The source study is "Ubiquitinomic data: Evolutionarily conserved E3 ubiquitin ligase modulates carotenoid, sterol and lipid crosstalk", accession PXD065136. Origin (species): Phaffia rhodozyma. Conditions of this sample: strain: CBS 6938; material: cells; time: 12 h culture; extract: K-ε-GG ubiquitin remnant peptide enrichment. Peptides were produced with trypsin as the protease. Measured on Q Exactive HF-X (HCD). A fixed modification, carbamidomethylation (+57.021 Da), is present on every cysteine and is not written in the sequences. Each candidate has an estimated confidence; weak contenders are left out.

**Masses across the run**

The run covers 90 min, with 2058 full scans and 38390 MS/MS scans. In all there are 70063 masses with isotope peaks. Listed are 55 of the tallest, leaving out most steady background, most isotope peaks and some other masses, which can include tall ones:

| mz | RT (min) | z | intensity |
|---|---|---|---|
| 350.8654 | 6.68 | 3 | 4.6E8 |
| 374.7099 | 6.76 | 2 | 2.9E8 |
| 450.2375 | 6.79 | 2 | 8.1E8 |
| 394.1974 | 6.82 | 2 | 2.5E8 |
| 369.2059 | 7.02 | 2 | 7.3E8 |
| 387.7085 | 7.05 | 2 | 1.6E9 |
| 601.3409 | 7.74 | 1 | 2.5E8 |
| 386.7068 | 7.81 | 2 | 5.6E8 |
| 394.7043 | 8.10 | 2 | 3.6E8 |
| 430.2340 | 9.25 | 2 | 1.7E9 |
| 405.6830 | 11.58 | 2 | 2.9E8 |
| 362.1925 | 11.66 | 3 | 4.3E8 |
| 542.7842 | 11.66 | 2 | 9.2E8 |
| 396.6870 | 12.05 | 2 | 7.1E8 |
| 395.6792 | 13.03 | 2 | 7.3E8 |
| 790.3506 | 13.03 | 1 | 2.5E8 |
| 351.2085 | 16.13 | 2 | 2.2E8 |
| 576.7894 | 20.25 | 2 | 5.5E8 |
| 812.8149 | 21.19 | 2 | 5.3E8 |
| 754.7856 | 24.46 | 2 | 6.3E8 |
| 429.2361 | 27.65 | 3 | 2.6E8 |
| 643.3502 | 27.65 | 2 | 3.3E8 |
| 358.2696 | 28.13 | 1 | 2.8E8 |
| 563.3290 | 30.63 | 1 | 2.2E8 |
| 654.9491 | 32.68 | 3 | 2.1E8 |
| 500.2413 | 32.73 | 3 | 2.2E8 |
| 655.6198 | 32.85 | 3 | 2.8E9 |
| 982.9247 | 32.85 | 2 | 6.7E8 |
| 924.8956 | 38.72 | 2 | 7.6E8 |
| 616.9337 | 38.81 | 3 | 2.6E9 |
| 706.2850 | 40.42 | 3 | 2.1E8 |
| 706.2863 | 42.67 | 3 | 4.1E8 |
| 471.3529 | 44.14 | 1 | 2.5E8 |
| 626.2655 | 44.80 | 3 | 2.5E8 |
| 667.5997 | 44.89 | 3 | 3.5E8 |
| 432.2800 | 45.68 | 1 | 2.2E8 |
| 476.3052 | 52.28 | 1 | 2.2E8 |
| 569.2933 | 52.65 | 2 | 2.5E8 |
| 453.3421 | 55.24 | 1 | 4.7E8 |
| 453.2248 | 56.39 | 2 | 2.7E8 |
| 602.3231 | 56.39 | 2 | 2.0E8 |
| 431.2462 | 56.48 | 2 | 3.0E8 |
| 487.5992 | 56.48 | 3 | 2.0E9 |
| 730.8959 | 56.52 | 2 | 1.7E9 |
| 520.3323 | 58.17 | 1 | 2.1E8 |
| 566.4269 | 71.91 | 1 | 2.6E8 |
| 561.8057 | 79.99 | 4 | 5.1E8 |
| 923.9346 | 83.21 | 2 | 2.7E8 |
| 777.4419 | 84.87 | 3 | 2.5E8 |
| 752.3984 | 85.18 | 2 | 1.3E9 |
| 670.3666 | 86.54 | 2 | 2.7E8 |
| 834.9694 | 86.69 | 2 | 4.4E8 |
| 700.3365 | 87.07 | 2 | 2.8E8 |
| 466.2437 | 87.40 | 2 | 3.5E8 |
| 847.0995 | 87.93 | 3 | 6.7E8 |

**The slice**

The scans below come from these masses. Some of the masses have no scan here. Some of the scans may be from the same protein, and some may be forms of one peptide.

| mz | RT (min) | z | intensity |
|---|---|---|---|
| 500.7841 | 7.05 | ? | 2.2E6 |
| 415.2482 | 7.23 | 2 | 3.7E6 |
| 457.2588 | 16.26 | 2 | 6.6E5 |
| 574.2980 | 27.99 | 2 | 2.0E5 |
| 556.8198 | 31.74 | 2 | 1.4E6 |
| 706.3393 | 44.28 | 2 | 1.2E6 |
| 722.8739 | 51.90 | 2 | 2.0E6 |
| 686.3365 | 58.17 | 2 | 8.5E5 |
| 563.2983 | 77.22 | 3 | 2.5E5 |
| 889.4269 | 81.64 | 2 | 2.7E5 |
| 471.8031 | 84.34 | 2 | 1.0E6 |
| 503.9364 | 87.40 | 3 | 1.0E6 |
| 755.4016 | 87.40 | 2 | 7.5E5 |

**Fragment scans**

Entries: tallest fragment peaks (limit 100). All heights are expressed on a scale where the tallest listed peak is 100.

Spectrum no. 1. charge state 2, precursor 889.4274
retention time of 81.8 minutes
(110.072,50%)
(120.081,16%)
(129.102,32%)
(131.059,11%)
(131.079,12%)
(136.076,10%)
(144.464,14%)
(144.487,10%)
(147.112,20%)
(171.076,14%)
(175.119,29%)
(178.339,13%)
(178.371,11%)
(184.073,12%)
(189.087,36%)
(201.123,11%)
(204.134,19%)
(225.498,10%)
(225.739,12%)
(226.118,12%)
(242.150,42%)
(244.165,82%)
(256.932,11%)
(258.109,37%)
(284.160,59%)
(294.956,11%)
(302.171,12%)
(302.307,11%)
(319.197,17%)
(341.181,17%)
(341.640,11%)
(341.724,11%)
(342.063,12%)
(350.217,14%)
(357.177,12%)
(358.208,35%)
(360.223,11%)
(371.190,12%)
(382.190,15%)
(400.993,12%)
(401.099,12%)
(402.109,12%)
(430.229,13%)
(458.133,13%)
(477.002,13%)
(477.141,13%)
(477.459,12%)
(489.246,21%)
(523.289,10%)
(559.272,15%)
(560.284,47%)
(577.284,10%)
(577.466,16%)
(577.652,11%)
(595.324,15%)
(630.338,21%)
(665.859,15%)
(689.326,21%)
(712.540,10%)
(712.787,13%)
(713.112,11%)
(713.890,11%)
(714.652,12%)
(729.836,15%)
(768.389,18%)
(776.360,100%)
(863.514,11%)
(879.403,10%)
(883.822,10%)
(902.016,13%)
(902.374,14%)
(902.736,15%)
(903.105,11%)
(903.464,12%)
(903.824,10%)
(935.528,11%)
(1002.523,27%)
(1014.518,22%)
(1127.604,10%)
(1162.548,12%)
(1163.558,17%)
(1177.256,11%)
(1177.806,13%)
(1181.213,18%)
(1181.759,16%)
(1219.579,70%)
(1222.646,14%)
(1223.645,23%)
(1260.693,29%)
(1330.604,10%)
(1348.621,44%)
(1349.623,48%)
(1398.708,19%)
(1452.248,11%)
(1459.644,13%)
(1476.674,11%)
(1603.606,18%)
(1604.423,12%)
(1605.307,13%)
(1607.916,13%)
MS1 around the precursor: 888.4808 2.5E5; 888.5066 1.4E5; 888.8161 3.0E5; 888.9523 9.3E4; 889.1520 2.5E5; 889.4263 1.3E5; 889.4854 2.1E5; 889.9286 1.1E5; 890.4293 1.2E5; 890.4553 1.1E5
Annotated peaks:
y1-H2O+: 129.102
y1+: 147.112
b2-H2O+: 171.076
b2+: 189.087
y2+: 244.165
b3-H2O+: 284.160
b3+: 302.171
y3-NH3+: 341.181
y3+: 358.208
int IQE: 371.190
b4+: 430.229
y4+: 489.246
b5+: 559.272
y5+: 560.284
y6+: 689.326
y13-H2O++: 729.836
y7+: 776.360
y9+: 1002.523
y10+: 1162.548
y10+ isotope: 1163.558
y11+: 1219.579
y12-H2O+: 1330.604
y12+: 1348.621
y12+ isotope: 1349.623
y13-NH3+: 1459.644
y13+: 1476.674
ID: TSIQEGCLISEAMNPK (very strong, 99%)

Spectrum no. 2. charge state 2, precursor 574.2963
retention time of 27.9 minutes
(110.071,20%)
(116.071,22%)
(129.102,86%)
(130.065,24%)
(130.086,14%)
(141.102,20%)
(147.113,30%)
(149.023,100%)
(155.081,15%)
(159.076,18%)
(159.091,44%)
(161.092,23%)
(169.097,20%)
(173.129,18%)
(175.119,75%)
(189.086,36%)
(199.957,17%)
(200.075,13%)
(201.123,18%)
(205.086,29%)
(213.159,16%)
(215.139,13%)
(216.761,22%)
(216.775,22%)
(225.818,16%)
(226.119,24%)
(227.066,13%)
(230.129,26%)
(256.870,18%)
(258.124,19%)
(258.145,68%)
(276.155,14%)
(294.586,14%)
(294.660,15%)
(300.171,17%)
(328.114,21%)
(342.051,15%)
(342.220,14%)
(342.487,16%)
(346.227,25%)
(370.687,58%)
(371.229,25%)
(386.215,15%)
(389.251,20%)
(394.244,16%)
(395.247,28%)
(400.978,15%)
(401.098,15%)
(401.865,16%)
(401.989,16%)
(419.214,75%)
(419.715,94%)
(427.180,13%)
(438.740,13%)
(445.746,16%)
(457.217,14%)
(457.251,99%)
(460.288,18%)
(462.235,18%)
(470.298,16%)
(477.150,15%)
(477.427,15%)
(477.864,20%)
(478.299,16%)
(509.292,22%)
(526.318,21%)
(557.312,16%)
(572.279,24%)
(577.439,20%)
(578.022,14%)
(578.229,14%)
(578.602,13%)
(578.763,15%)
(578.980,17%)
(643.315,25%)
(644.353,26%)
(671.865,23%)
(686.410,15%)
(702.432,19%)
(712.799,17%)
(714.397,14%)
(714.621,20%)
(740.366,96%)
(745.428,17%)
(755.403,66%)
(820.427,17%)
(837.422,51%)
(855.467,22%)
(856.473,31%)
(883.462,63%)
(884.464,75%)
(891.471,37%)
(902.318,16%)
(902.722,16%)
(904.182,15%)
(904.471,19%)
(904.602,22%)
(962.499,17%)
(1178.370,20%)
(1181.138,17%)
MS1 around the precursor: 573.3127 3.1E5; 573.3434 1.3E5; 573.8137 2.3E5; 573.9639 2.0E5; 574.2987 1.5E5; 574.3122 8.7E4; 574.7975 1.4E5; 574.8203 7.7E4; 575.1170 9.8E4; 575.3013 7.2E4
Annotated peaks: nothing assigned
ID: none found

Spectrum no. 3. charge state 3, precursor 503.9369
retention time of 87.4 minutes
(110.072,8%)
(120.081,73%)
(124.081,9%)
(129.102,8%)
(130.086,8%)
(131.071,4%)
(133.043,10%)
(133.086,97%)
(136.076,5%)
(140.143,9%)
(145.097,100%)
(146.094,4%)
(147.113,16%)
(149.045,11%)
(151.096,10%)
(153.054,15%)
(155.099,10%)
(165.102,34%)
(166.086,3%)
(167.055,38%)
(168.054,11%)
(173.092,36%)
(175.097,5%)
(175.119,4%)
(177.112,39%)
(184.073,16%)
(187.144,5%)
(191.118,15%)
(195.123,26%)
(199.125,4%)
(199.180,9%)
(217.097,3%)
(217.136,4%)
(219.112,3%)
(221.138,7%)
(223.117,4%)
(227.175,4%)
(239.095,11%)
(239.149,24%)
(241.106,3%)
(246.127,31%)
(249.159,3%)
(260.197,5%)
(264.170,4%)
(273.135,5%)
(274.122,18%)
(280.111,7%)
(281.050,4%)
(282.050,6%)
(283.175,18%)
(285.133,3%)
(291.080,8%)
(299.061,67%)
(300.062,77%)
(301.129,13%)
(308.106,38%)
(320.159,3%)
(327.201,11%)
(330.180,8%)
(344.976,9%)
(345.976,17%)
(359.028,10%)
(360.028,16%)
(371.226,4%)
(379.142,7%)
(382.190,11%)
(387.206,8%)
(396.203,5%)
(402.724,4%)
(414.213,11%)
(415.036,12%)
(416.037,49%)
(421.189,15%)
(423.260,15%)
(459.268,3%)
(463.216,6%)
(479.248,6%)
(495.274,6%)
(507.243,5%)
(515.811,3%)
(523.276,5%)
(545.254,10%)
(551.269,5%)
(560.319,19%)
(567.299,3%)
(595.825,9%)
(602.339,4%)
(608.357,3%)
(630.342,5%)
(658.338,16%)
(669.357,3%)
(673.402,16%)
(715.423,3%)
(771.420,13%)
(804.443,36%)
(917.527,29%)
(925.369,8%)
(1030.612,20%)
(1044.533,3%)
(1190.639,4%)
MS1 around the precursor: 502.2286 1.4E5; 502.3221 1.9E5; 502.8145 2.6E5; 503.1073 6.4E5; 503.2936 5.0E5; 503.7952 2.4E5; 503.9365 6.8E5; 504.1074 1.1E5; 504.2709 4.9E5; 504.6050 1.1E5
Annotated peaks:
imm H: 110.072
imm F: 120.081
y1-H2O+: 129.102
y1-NH3+: 130.086
imm C(cam): 133.043
imm Y: 136.076
a2+: 145.097
y1+: 147.113
b2+: 173.092
y2+: 260.197
b3+: 320.159
int AFC: 379.142
int MLH: 382.190
int CLI: 387.206
y6++: 402.724
int LHY: 414.213
int FCL: 421.189
y3+: 423.260
y7++: 459.268
int IMLH: 495.274
y8++: 515.811
int MLHY: 545.254
y4+: 560.319
y9++: 595.825
y10++: 669.357
y5+: 673.402
y6+: 804.443
y7+: 917.527
y8+: 1030.612
y9+: 1190.639
ID: TAFCLIMLHYIK (very strong, 99%)

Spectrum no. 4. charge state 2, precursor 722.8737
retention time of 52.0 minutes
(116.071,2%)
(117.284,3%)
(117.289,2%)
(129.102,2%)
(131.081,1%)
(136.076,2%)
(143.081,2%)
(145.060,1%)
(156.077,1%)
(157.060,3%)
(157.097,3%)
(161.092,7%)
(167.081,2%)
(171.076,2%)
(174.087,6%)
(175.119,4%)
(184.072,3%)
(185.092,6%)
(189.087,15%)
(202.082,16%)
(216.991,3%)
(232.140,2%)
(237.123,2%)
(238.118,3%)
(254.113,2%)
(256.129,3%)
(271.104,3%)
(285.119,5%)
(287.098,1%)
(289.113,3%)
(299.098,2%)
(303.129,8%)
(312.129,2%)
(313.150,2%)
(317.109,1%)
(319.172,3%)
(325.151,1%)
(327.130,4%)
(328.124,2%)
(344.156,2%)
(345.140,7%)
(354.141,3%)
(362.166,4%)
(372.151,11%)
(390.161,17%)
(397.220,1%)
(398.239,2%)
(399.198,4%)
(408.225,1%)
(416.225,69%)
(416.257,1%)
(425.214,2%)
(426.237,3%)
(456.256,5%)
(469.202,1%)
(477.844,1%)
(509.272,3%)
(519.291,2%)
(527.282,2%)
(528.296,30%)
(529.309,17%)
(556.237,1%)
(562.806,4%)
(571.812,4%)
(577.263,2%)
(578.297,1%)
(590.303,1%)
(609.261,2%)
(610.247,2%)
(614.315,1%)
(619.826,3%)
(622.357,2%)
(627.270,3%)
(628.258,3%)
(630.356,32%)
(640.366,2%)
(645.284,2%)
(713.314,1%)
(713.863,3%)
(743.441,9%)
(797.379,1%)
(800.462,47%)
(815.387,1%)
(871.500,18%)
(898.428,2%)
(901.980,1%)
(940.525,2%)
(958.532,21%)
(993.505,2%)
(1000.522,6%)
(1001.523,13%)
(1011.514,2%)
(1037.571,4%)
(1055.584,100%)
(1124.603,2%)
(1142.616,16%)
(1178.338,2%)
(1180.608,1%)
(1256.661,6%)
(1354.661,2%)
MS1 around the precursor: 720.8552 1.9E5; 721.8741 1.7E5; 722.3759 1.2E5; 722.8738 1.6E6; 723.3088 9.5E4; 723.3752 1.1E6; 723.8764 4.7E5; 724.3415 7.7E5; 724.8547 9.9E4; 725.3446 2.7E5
Annotated peaks:
int SG: 145.060
int SP-CO: 157.097
a2+: 161.092
int SP-H2O: 167.081
b2-H2O+: 171.076
int SN-CO: 174.087
y1+: 175.119
int SN-H2O: 184.072
int SP: 185.092
b2+: 189.087
int SN: 202.082
y2+: 232.140
int PSA-H2O: 238.118
int PSA: 256.129
int SNS-H2O: 271.104
b3-H2O+: 285.119
int SNS: 289.113
b3+: 303.129
int PSAG: 313.150
y3+: 319.172
a4+: 362.166
b4-H2O+: 372.151
b4+: 390.161
y4-NH3+: 399.198
y4+: 416.225
int PSAGL: 426.237
b5-H2O+: 469.202
y11-H2O++: 519.291
int PSAGLT: 527.282
y11++: 528.296
y5+: 529.309
b6-H2O+: 556.237
y12-H2O++: 562.806
y12++: 571.812
y13-H2O++: 619.826
b7-H2O+: 627.270
b7-NH3+: 628.258
y6+: 630.356
b7+: 645.284
p-H2O++: 713.863
y7+: 743.441
b9-H2O+: 797.379
y8+: 800.462
b9+: 815.387
y9+: 871.500
b10-H2O+: 898.428
y10-H2O+: 940.525
y10+: 958.532
b11-H2O+: 1011.514
y11-H2O+: 1037.571
y11+: 1055.584
y12-H2O+: 1124.603
y12+: 1142.616
y13+: 1256.661
ID: TSNSPSAGLTLPSGR (very strong, 99%)

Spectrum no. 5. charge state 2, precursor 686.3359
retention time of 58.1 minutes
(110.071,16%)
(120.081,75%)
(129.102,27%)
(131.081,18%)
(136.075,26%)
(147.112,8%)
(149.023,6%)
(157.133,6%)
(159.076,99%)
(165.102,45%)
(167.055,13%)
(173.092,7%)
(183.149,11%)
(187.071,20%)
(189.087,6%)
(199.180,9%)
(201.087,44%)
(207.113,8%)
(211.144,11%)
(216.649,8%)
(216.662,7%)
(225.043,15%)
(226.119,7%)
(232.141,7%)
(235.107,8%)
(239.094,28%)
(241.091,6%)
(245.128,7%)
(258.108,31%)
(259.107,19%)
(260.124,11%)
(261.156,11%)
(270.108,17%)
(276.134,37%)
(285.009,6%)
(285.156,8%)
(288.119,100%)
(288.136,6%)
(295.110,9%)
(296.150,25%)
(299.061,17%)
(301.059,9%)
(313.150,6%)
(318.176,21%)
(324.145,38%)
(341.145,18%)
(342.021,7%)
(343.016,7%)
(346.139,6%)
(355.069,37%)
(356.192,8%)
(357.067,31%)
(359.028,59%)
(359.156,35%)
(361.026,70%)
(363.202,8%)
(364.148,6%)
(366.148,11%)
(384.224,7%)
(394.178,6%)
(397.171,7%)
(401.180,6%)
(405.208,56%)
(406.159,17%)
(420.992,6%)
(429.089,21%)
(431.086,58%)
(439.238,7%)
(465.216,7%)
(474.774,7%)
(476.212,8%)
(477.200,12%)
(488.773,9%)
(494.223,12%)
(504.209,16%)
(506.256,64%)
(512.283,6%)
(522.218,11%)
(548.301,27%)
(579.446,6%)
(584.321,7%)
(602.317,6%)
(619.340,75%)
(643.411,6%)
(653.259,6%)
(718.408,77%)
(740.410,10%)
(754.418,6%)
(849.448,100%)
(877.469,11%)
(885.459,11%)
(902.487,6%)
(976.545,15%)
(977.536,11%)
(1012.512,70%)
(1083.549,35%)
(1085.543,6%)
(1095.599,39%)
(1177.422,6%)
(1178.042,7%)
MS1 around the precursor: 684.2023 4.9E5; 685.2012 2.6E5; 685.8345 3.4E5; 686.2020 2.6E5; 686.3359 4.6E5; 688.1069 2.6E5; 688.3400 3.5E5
Annotated peaks:
y1-H2O+: 129.102
a2+: 131.081
imm Y: 136.075
y1+: 147.112
b2+: 159.076
int EA-CO: 173.092
int GE: 187.071
int TS: 189.087
int EA: 201.087
int AY-CO: 207.113
int AY: 235.107
int GEA: 258.108
a3+: 260.124
y2+: 261.156
b3-H2O+: 270.108
b3+: 288.119
int YM: 295.110
y3+: 318.176
b4-H2O+: 341.145
int EAY-H2O: 346.139
b4+: 359.156
int EAY: 364.148
int AYM: 366.148
int YMV: 394.178
y4+: 405.208
int AYMV: 465.216
a5+: 494.223
b5-H2O+: 504.209
y5+: 506.256
b5+: 522.218
y6-NH3+: 602.317
y6+: 619.340
b6+: 653.259
y7+: 718.408
y8+: 849.448
y9+: 1012.512
y10+: 1083.549
ID: TGEAYMVLTSGNK selected as M+1 (very strong, 99%)

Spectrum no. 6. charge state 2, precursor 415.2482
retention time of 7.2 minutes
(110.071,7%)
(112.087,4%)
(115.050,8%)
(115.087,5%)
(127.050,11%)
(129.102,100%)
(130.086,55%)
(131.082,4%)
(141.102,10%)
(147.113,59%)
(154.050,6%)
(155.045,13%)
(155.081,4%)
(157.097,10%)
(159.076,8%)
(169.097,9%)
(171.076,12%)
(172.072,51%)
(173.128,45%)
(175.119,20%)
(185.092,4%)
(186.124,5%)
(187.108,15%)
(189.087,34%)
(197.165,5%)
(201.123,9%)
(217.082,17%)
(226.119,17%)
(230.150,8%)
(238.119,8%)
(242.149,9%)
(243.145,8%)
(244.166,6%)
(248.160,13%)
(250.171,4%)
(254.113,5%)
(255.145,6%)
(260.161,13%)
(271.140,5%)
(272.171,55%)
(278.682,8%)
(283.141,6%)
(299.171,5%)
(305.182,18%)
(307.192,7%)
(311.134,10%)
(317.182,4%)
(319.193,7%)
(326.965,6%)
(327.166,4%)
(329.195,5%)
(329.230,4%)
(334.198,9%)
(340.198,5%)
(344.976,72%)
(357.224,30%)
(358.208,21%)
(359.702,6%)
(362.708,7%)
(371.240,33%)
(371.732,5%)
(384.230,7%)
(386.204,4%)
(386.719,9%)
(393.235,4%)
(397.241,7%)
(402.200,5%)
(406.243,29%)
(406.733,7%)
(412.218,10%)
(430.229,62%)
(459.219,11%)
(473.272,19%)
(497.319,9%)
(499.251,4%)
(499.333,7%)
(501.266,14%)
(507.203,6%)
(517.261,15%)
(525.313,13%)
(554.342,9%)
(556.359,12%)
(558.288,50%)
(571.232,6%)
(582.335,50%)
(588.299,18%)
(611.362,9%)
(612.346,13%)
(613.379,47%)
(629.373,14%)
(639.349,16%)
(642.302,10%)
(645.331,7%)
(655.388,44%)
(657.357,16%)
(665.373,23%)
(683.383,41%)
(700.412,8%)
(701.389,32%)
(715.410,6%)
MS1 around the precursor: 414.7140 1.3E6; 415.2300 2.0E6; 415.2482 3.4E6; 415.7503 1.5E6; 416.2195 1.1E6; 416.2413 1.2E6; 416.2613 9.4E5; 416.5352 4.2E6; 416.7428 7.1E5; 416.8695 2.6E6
Annotated peaks:
imm R-NH3: 112.087
y1-H2O+: 129.102
y1-NH3+: 130.086
y1+: 147.113
a2+: 173.128
b2+: 201.123
int PAG: 226.119
y2-H2O+: 230.150
y2+: 248.160
y3+: 305.182
int PAGT: 327.166
a3+: 329.230
b3-NH3+: 340.198
b3+: 357.224
y4-H2O+: 358.208
y7++: 371.732
p-H2O++: 406.243
p-NH3++: 406.733
y5+: 473.272
a5+: 497.319
b5+: 525.313
a6+: 554.342
b6+: 582.335
y6-H2O+: 611.362
y6-NH3+: 612.346
y6+: 629.373
a7+: 655.388
b7-H2O+: 665.373
b7+: 683.383
ID: SLRPAGTK (very strong, 99%)

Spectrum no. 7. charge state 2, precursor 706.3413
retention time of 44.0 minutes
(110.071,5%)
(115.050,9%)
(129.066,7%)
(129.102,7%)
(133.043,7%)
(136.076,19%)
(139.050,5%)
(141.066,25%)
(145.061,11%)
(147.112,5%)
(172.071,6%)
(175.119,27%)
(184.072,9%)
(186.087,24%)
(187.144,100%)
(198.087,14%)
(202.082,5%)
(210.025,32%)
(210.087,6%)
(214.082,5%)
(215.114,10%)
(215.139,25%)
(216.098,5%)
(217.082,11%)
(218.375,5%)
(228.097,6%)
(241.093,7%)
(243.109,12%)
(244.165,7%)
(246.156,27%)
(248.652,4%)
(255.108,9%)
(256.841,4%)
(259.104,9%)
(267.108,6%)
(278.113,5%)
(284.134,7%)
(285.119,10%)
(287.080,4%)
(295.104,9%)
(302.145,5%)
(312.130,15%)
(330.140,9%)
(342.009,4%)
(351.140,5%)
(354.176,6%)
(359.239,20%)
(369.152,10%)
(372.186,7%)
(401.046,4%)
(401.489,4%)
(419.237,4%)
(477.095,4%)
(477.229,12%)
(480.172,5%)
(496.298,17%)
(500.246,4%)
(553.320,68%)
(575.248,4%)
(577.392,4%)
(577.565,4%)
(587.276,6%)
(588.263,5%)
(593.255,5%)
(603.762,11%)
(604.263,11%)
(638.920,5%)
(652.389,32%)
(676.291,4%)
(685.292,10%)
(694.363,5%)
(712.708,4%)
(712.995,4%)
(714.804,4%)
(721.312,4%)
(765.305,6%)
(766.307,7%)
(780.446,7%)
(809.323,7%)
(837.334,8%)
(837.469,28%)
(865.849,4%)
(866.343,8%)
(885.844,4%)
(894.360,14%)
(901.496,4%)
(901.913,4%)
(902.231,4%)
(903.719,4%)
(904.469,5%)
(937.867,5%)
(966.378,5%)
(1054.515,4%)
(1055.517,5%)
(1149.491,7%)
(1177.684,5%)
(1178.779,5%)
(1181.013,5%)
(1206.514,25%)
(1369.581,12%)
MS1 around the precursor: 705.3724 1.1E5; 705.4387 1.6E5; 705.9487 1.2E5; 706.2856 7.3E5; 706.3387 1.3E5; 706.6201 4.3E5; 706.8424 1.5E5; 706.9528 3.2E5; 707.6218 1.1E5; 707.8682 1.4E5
Annotated peaks: nothing assigned
ID: no confident match

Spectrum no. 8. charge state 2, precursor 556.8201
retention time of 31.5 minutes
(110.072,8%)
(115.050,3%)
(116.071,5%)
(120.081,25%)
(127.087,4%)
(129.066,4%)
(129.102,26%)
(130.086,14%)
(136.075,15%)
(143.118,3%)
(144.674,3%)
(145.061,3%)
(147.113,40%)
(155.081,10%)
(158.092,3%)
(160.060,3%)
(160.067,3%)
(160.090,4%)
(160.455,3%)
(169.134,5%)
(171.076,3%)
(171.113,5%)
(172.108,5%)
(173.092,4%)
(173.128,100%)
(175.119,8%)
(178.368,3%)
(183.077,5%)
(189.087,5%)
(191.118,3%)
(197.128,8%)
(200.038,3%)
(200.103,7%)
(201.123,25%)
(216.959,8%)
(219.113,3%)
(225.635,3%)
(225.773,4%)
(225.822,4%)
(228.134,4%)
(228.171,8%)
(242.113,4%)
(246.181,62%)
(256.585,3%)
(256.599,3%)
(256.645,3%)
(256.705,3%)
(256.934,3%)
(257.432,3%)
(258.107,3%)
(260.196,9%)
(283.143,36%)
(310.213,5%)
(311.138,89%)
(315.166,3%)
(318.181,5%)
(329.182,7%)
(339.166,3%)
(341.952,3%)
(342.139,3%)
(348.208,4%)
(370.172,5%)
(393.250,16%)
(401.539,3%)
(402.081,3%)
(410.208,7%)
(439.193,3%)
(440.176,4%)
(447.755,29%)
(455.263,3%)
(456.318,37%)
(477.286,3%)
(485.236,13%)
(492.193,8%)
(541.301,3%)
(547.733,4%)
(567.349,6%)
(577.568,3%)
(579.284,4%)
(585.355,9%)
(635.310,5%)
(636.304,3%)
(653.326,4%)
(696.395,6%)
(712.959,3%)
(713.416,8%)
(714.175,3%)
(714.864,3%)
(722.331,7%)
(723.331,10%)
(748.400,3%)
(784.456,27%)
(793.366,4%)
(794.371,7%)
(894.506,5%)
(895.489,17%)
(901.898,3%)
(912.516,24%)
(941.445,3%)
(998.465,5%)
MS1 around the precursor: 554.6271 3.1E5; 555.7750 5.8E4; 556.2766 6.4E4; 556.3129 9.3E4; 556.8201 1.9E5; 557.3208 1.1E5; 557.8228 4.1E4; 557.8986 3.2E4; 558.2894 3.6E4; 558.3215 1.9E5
Annotated peaks:
y1-H2O+: 129.102
y1-NH3+: 130.086
y1+: 147.113
a2+: 173.128
b2+: 201.123
y2+: 260.196
int PVI: 310.213
b3+: 329.182
y6-H2O++: 348.208
y8-H2O++: 447.755
y4+: 456.318
y5-H2O+: 567.349
y5+: 585.355
y6-NH3+: 696.395
y6+: 713.416
y7+: 784.456
y8-H2O+: 894.506
y8-NH3+: 895.489
y8+: 912.516
ID: TVQAQEPVIK (very strong, 99%)

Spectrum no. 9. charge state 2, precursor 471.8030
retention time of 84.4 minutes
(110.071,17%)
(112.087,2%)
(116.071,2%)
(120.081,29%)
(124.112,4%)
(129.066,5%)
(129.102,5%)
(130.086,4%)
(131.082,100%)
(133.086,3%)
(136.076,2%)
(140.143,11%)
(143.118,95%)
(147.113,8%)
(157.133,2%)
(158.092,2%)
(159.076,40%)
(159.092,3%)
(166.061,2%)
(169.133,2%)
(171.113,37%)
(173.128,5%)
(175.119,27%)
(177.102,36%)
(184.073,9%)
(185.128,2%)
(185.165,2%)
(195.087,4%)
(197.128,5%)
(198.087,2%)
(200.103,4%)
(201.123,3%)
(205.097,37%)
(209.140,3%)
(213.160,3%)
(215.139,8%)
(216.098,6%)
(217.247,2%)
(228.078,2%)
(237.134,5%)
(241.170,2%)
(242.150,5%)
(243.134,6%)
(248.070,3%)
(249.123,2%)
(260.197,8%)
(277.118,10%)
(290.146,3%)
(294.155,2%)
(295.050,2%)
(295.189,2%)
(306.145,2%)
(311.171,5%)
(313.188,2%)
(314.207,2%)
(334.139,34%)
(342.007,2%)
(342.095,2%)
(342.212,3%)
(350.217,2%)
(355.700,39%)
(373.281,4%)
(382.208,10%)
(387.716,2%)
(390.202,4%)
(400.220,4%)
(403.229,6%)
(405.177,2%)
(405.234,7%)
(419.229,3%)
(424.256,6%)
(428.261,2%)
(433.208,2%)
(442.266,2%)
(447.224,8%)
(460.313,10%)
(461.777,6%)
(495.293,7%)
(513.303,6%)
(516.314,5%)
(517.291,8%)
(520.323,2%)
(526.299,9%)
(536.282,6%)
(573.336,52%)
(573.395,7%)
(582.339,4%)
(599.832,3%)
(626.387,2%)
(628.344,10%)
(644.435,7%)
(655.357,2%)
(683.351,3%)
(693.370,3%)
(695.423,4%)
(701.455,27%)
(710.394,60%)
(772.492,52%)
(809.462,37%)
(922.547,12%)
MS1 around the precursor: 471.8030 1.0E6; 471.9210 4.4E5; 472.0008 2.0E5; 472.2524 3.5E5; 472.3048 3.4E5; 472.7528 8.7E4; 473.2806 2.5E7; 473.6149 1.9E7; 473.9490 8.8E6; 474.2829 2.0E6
Annotated peaks:
y1-H2O+: 129.102
y1-NH3+: 130.086
a2+: 143.118
y1+: 147.113
b2+: 171.113
int AGA: 200.103
b3+: 242.150
y2+: 260.197
int IAGA: 313.188
y6-NH3++: 314.207
y3+: 373.281
y4+: 460.313
y5+: 573.395
y6+: 644.435
y7+: 701.455
y8+: 772.492
ID: GIAGALSLLK (very strong, 99%)

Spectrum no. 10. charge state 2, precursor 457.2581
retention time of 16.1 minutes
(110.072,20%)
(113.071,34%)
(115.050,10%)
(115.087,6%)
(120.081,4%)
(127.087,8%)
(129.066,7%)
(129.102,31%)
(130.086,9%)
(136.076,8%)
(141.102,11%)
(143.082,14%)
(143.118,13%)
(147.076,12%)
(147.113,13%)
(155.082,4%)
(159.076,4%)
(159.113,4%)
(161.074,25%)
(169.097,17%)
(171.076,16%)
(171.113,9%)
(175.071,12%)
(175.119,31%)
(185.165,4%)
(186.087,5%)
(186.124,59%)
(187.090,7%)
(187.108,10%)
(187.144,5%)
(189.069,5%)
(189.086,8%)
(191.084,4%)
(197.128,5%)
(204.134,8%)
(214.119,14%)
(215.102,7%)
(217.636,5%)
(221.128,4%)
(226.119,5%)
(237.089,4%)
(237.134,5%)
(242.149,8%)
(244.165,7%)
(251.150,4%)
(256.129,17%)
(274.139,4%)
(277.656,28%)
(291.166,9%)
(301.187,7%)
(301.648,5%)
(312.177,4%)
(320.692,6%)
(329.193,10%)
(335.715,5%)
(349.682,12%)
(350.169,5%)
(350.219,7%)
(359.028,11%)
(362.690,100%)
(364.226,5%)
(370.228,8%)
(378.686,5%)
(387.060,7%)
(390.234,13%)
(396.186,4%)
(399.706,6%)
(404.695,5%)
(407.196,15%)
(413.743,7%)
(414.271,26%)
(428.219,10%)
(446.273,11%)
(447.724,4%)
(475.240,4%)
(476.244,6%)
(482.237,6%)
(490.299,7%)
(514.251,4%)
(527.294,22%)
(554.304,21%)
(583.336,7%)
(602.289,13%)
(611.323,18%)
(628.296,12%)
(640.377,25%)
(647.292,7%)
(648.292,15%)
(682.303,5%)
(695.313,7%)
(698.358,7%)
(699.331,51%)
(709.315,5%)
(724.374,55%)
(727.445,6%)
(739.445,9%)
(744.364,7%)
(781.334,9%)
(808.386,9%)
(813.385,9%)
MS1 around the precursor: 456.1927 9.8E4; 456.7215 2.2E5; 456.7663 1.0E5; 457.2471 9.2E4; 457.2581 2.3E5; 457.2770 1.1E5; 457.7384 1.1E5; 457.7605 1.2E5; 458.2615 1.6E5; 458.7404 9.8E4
Annotated peaks:
imm H: 110.072
y1-H2O+: 129.102
y1-NH3+: 130.086
a2+: 147.076
y1+: 147.113
b2+: 175.071
y4-NH3++: 187.108
b3-H2O+: 256.129
b3+: 274.139
y3+: 291.166
b6++: 312.177
y6++: 320.692
y7++: 370.228
y4+: 390.234
y8++: 413.743
y5+: 527.294
y6+: 640.377
y7+: 739.445
ID: SSVLHVGSK (very strong, 98%)

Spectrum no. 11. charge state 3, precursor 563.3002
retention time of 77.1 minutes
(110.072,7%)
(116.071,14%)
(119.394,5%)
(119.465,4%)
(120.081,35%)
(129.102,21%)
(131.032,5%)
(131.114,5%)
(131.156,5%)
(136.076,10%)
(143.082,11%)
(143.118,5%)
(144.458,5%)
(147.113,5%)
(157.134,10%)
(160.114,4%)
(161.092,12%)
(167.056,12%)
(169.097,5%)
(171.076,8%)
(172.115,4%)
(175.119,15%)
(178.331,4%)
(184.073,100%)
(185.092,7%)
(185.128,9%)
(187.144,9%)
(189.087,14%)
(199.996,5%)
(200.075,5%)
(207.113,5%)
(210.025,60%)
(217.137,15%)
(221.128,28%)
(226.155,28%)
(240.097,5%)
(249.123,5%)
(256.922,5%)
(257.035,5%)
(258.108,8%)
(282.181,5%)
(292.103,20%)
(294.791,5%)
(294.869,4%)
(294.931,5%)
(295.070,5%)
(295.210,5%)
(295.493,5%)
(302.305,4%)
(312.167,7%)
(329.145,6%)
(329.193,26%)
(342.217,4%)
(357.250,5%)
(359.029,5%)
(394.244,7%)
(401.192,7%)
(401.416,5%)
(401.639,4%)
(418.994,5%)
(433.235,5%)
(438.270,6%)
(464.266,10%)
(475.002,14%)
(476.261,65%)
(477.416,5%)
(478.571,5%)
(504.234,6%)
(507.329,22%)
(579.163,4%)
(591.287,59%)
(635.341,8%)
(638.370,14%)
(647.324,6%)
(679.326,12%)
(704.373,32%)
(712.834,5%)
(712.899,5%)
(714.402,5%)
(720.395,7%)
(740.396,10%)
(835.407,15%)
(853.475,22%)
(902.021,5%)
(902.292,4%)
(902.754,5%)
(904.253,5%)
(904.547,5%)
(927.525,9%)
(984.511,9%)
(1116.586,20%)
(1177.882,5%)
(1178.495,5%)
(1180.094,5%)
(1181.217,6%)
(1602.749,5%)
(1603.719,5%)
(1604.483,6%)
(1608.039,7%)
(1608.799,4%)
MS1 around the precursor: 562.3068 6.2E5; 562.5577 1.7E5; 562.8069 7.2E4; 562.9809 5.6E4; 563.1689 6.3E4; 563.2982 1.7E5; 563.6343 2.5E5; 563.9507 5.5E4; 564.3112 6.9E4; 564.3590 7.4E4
Annotated peaks:
imm F: 120.081
a2+: 161.092
b2-H2O+: 171.076
y1+: 175.119
b2+: 189.087
b3-H2O+: 258.108
int PAI: 282.181
y3-NH3+: 312.167
b4-H2O+: 329.145
y3+: 329.193
int APKP: 394.244
y4+: 476.261
int PKPAI: 507.329
y5+: 591.287
int PKPAIM: 638.370
y6+: 704.373
b8+: 740.396
y7+: 835.407
b9+: 853.475
b10+: 984.511
y10+: 1116.586
ID: STSAPKPAIMIDFPGR (very strong, 99%)

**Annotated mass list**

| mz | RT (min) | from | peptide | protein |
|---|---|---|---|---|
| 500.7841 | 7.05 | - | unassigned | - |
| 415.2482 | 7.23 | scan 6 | SLRPAGTK | Steroid reductase required for elongation of the very long chain fatty acids (A0A0F7SXQ9) |
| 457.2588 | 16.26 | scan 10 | SSVLHVGSK | Uncharacterized protein (A0A0F7SJB3) |
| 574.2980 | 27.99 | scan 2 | unassigned | - |
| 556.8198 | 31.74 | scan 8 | TVQAQEPVIK | U4/U6.U5 snRNP associated protein (A0A0F7SMY5) |
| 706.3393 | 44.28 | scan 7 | unassigned | - |
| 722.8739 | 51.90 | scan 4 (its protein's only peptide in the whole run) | TSNSPSAGLTLPSGR | Mg2 transporter protein, CorA-like/Zinc transport protein ZntB (A0A0F7SSA3) (rests on one peptide) |
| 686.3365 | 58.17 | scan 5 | TGEAYMVLTSGNK selected as M+1 | U4/U6.U5 snRNP associated protein (A0A0F7SMY5) |
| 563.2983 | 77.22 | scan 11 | STSAPKPAIMIDFPGR | Steroid reductase required for elongation of the very long chain fatty acids (A0A0F7SXQ9) |
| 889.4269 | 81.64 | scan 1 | TSIQEGCLISEAMNPK | Uncharacterized protein (A0A0F7SJB3) |
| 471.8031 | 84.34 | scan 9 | GIAGALSLLK | U4/U6.U5 snRNP associated protein (A0A0F7SMY5) |
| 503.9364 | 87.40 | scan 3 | TAFCLIMLHYIK | Steroid reductase required for elongation of the very long chain fatty acids (A0A0F7SXQ9) |
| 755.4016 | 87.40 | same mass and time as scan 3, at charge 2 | TAFCLIMLHYIK | Steroid reductase required for elongation of the very long chain fatty acids (A0A0F7SXQ9) |

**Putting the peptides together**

- Scans 1 and 10: 2 peptides of Uncharacterized protein (A0A0F7SJB3, Phaffia rhodozyma). These scans cover residues 38-46 and 271-286 of its 405 residues.
- Scans 3, 6 and 11: 3 peptides of Steroid reductase required for elongation of the very long chain fatty acids (A0A0F7SXQ9, Phaffia rhodozyma). These scans cover residues 47-62, 175-186 and 270-277 of its 356 residues.
- Scans 5, 8 and 9: 3 peptides of U4/U6.U5 snRNP associated protein (A0A0F7SMY5, Phaffia rhodozyma). These scans cover residues 411-420, 511-520 and 668-680 of its 693 residues.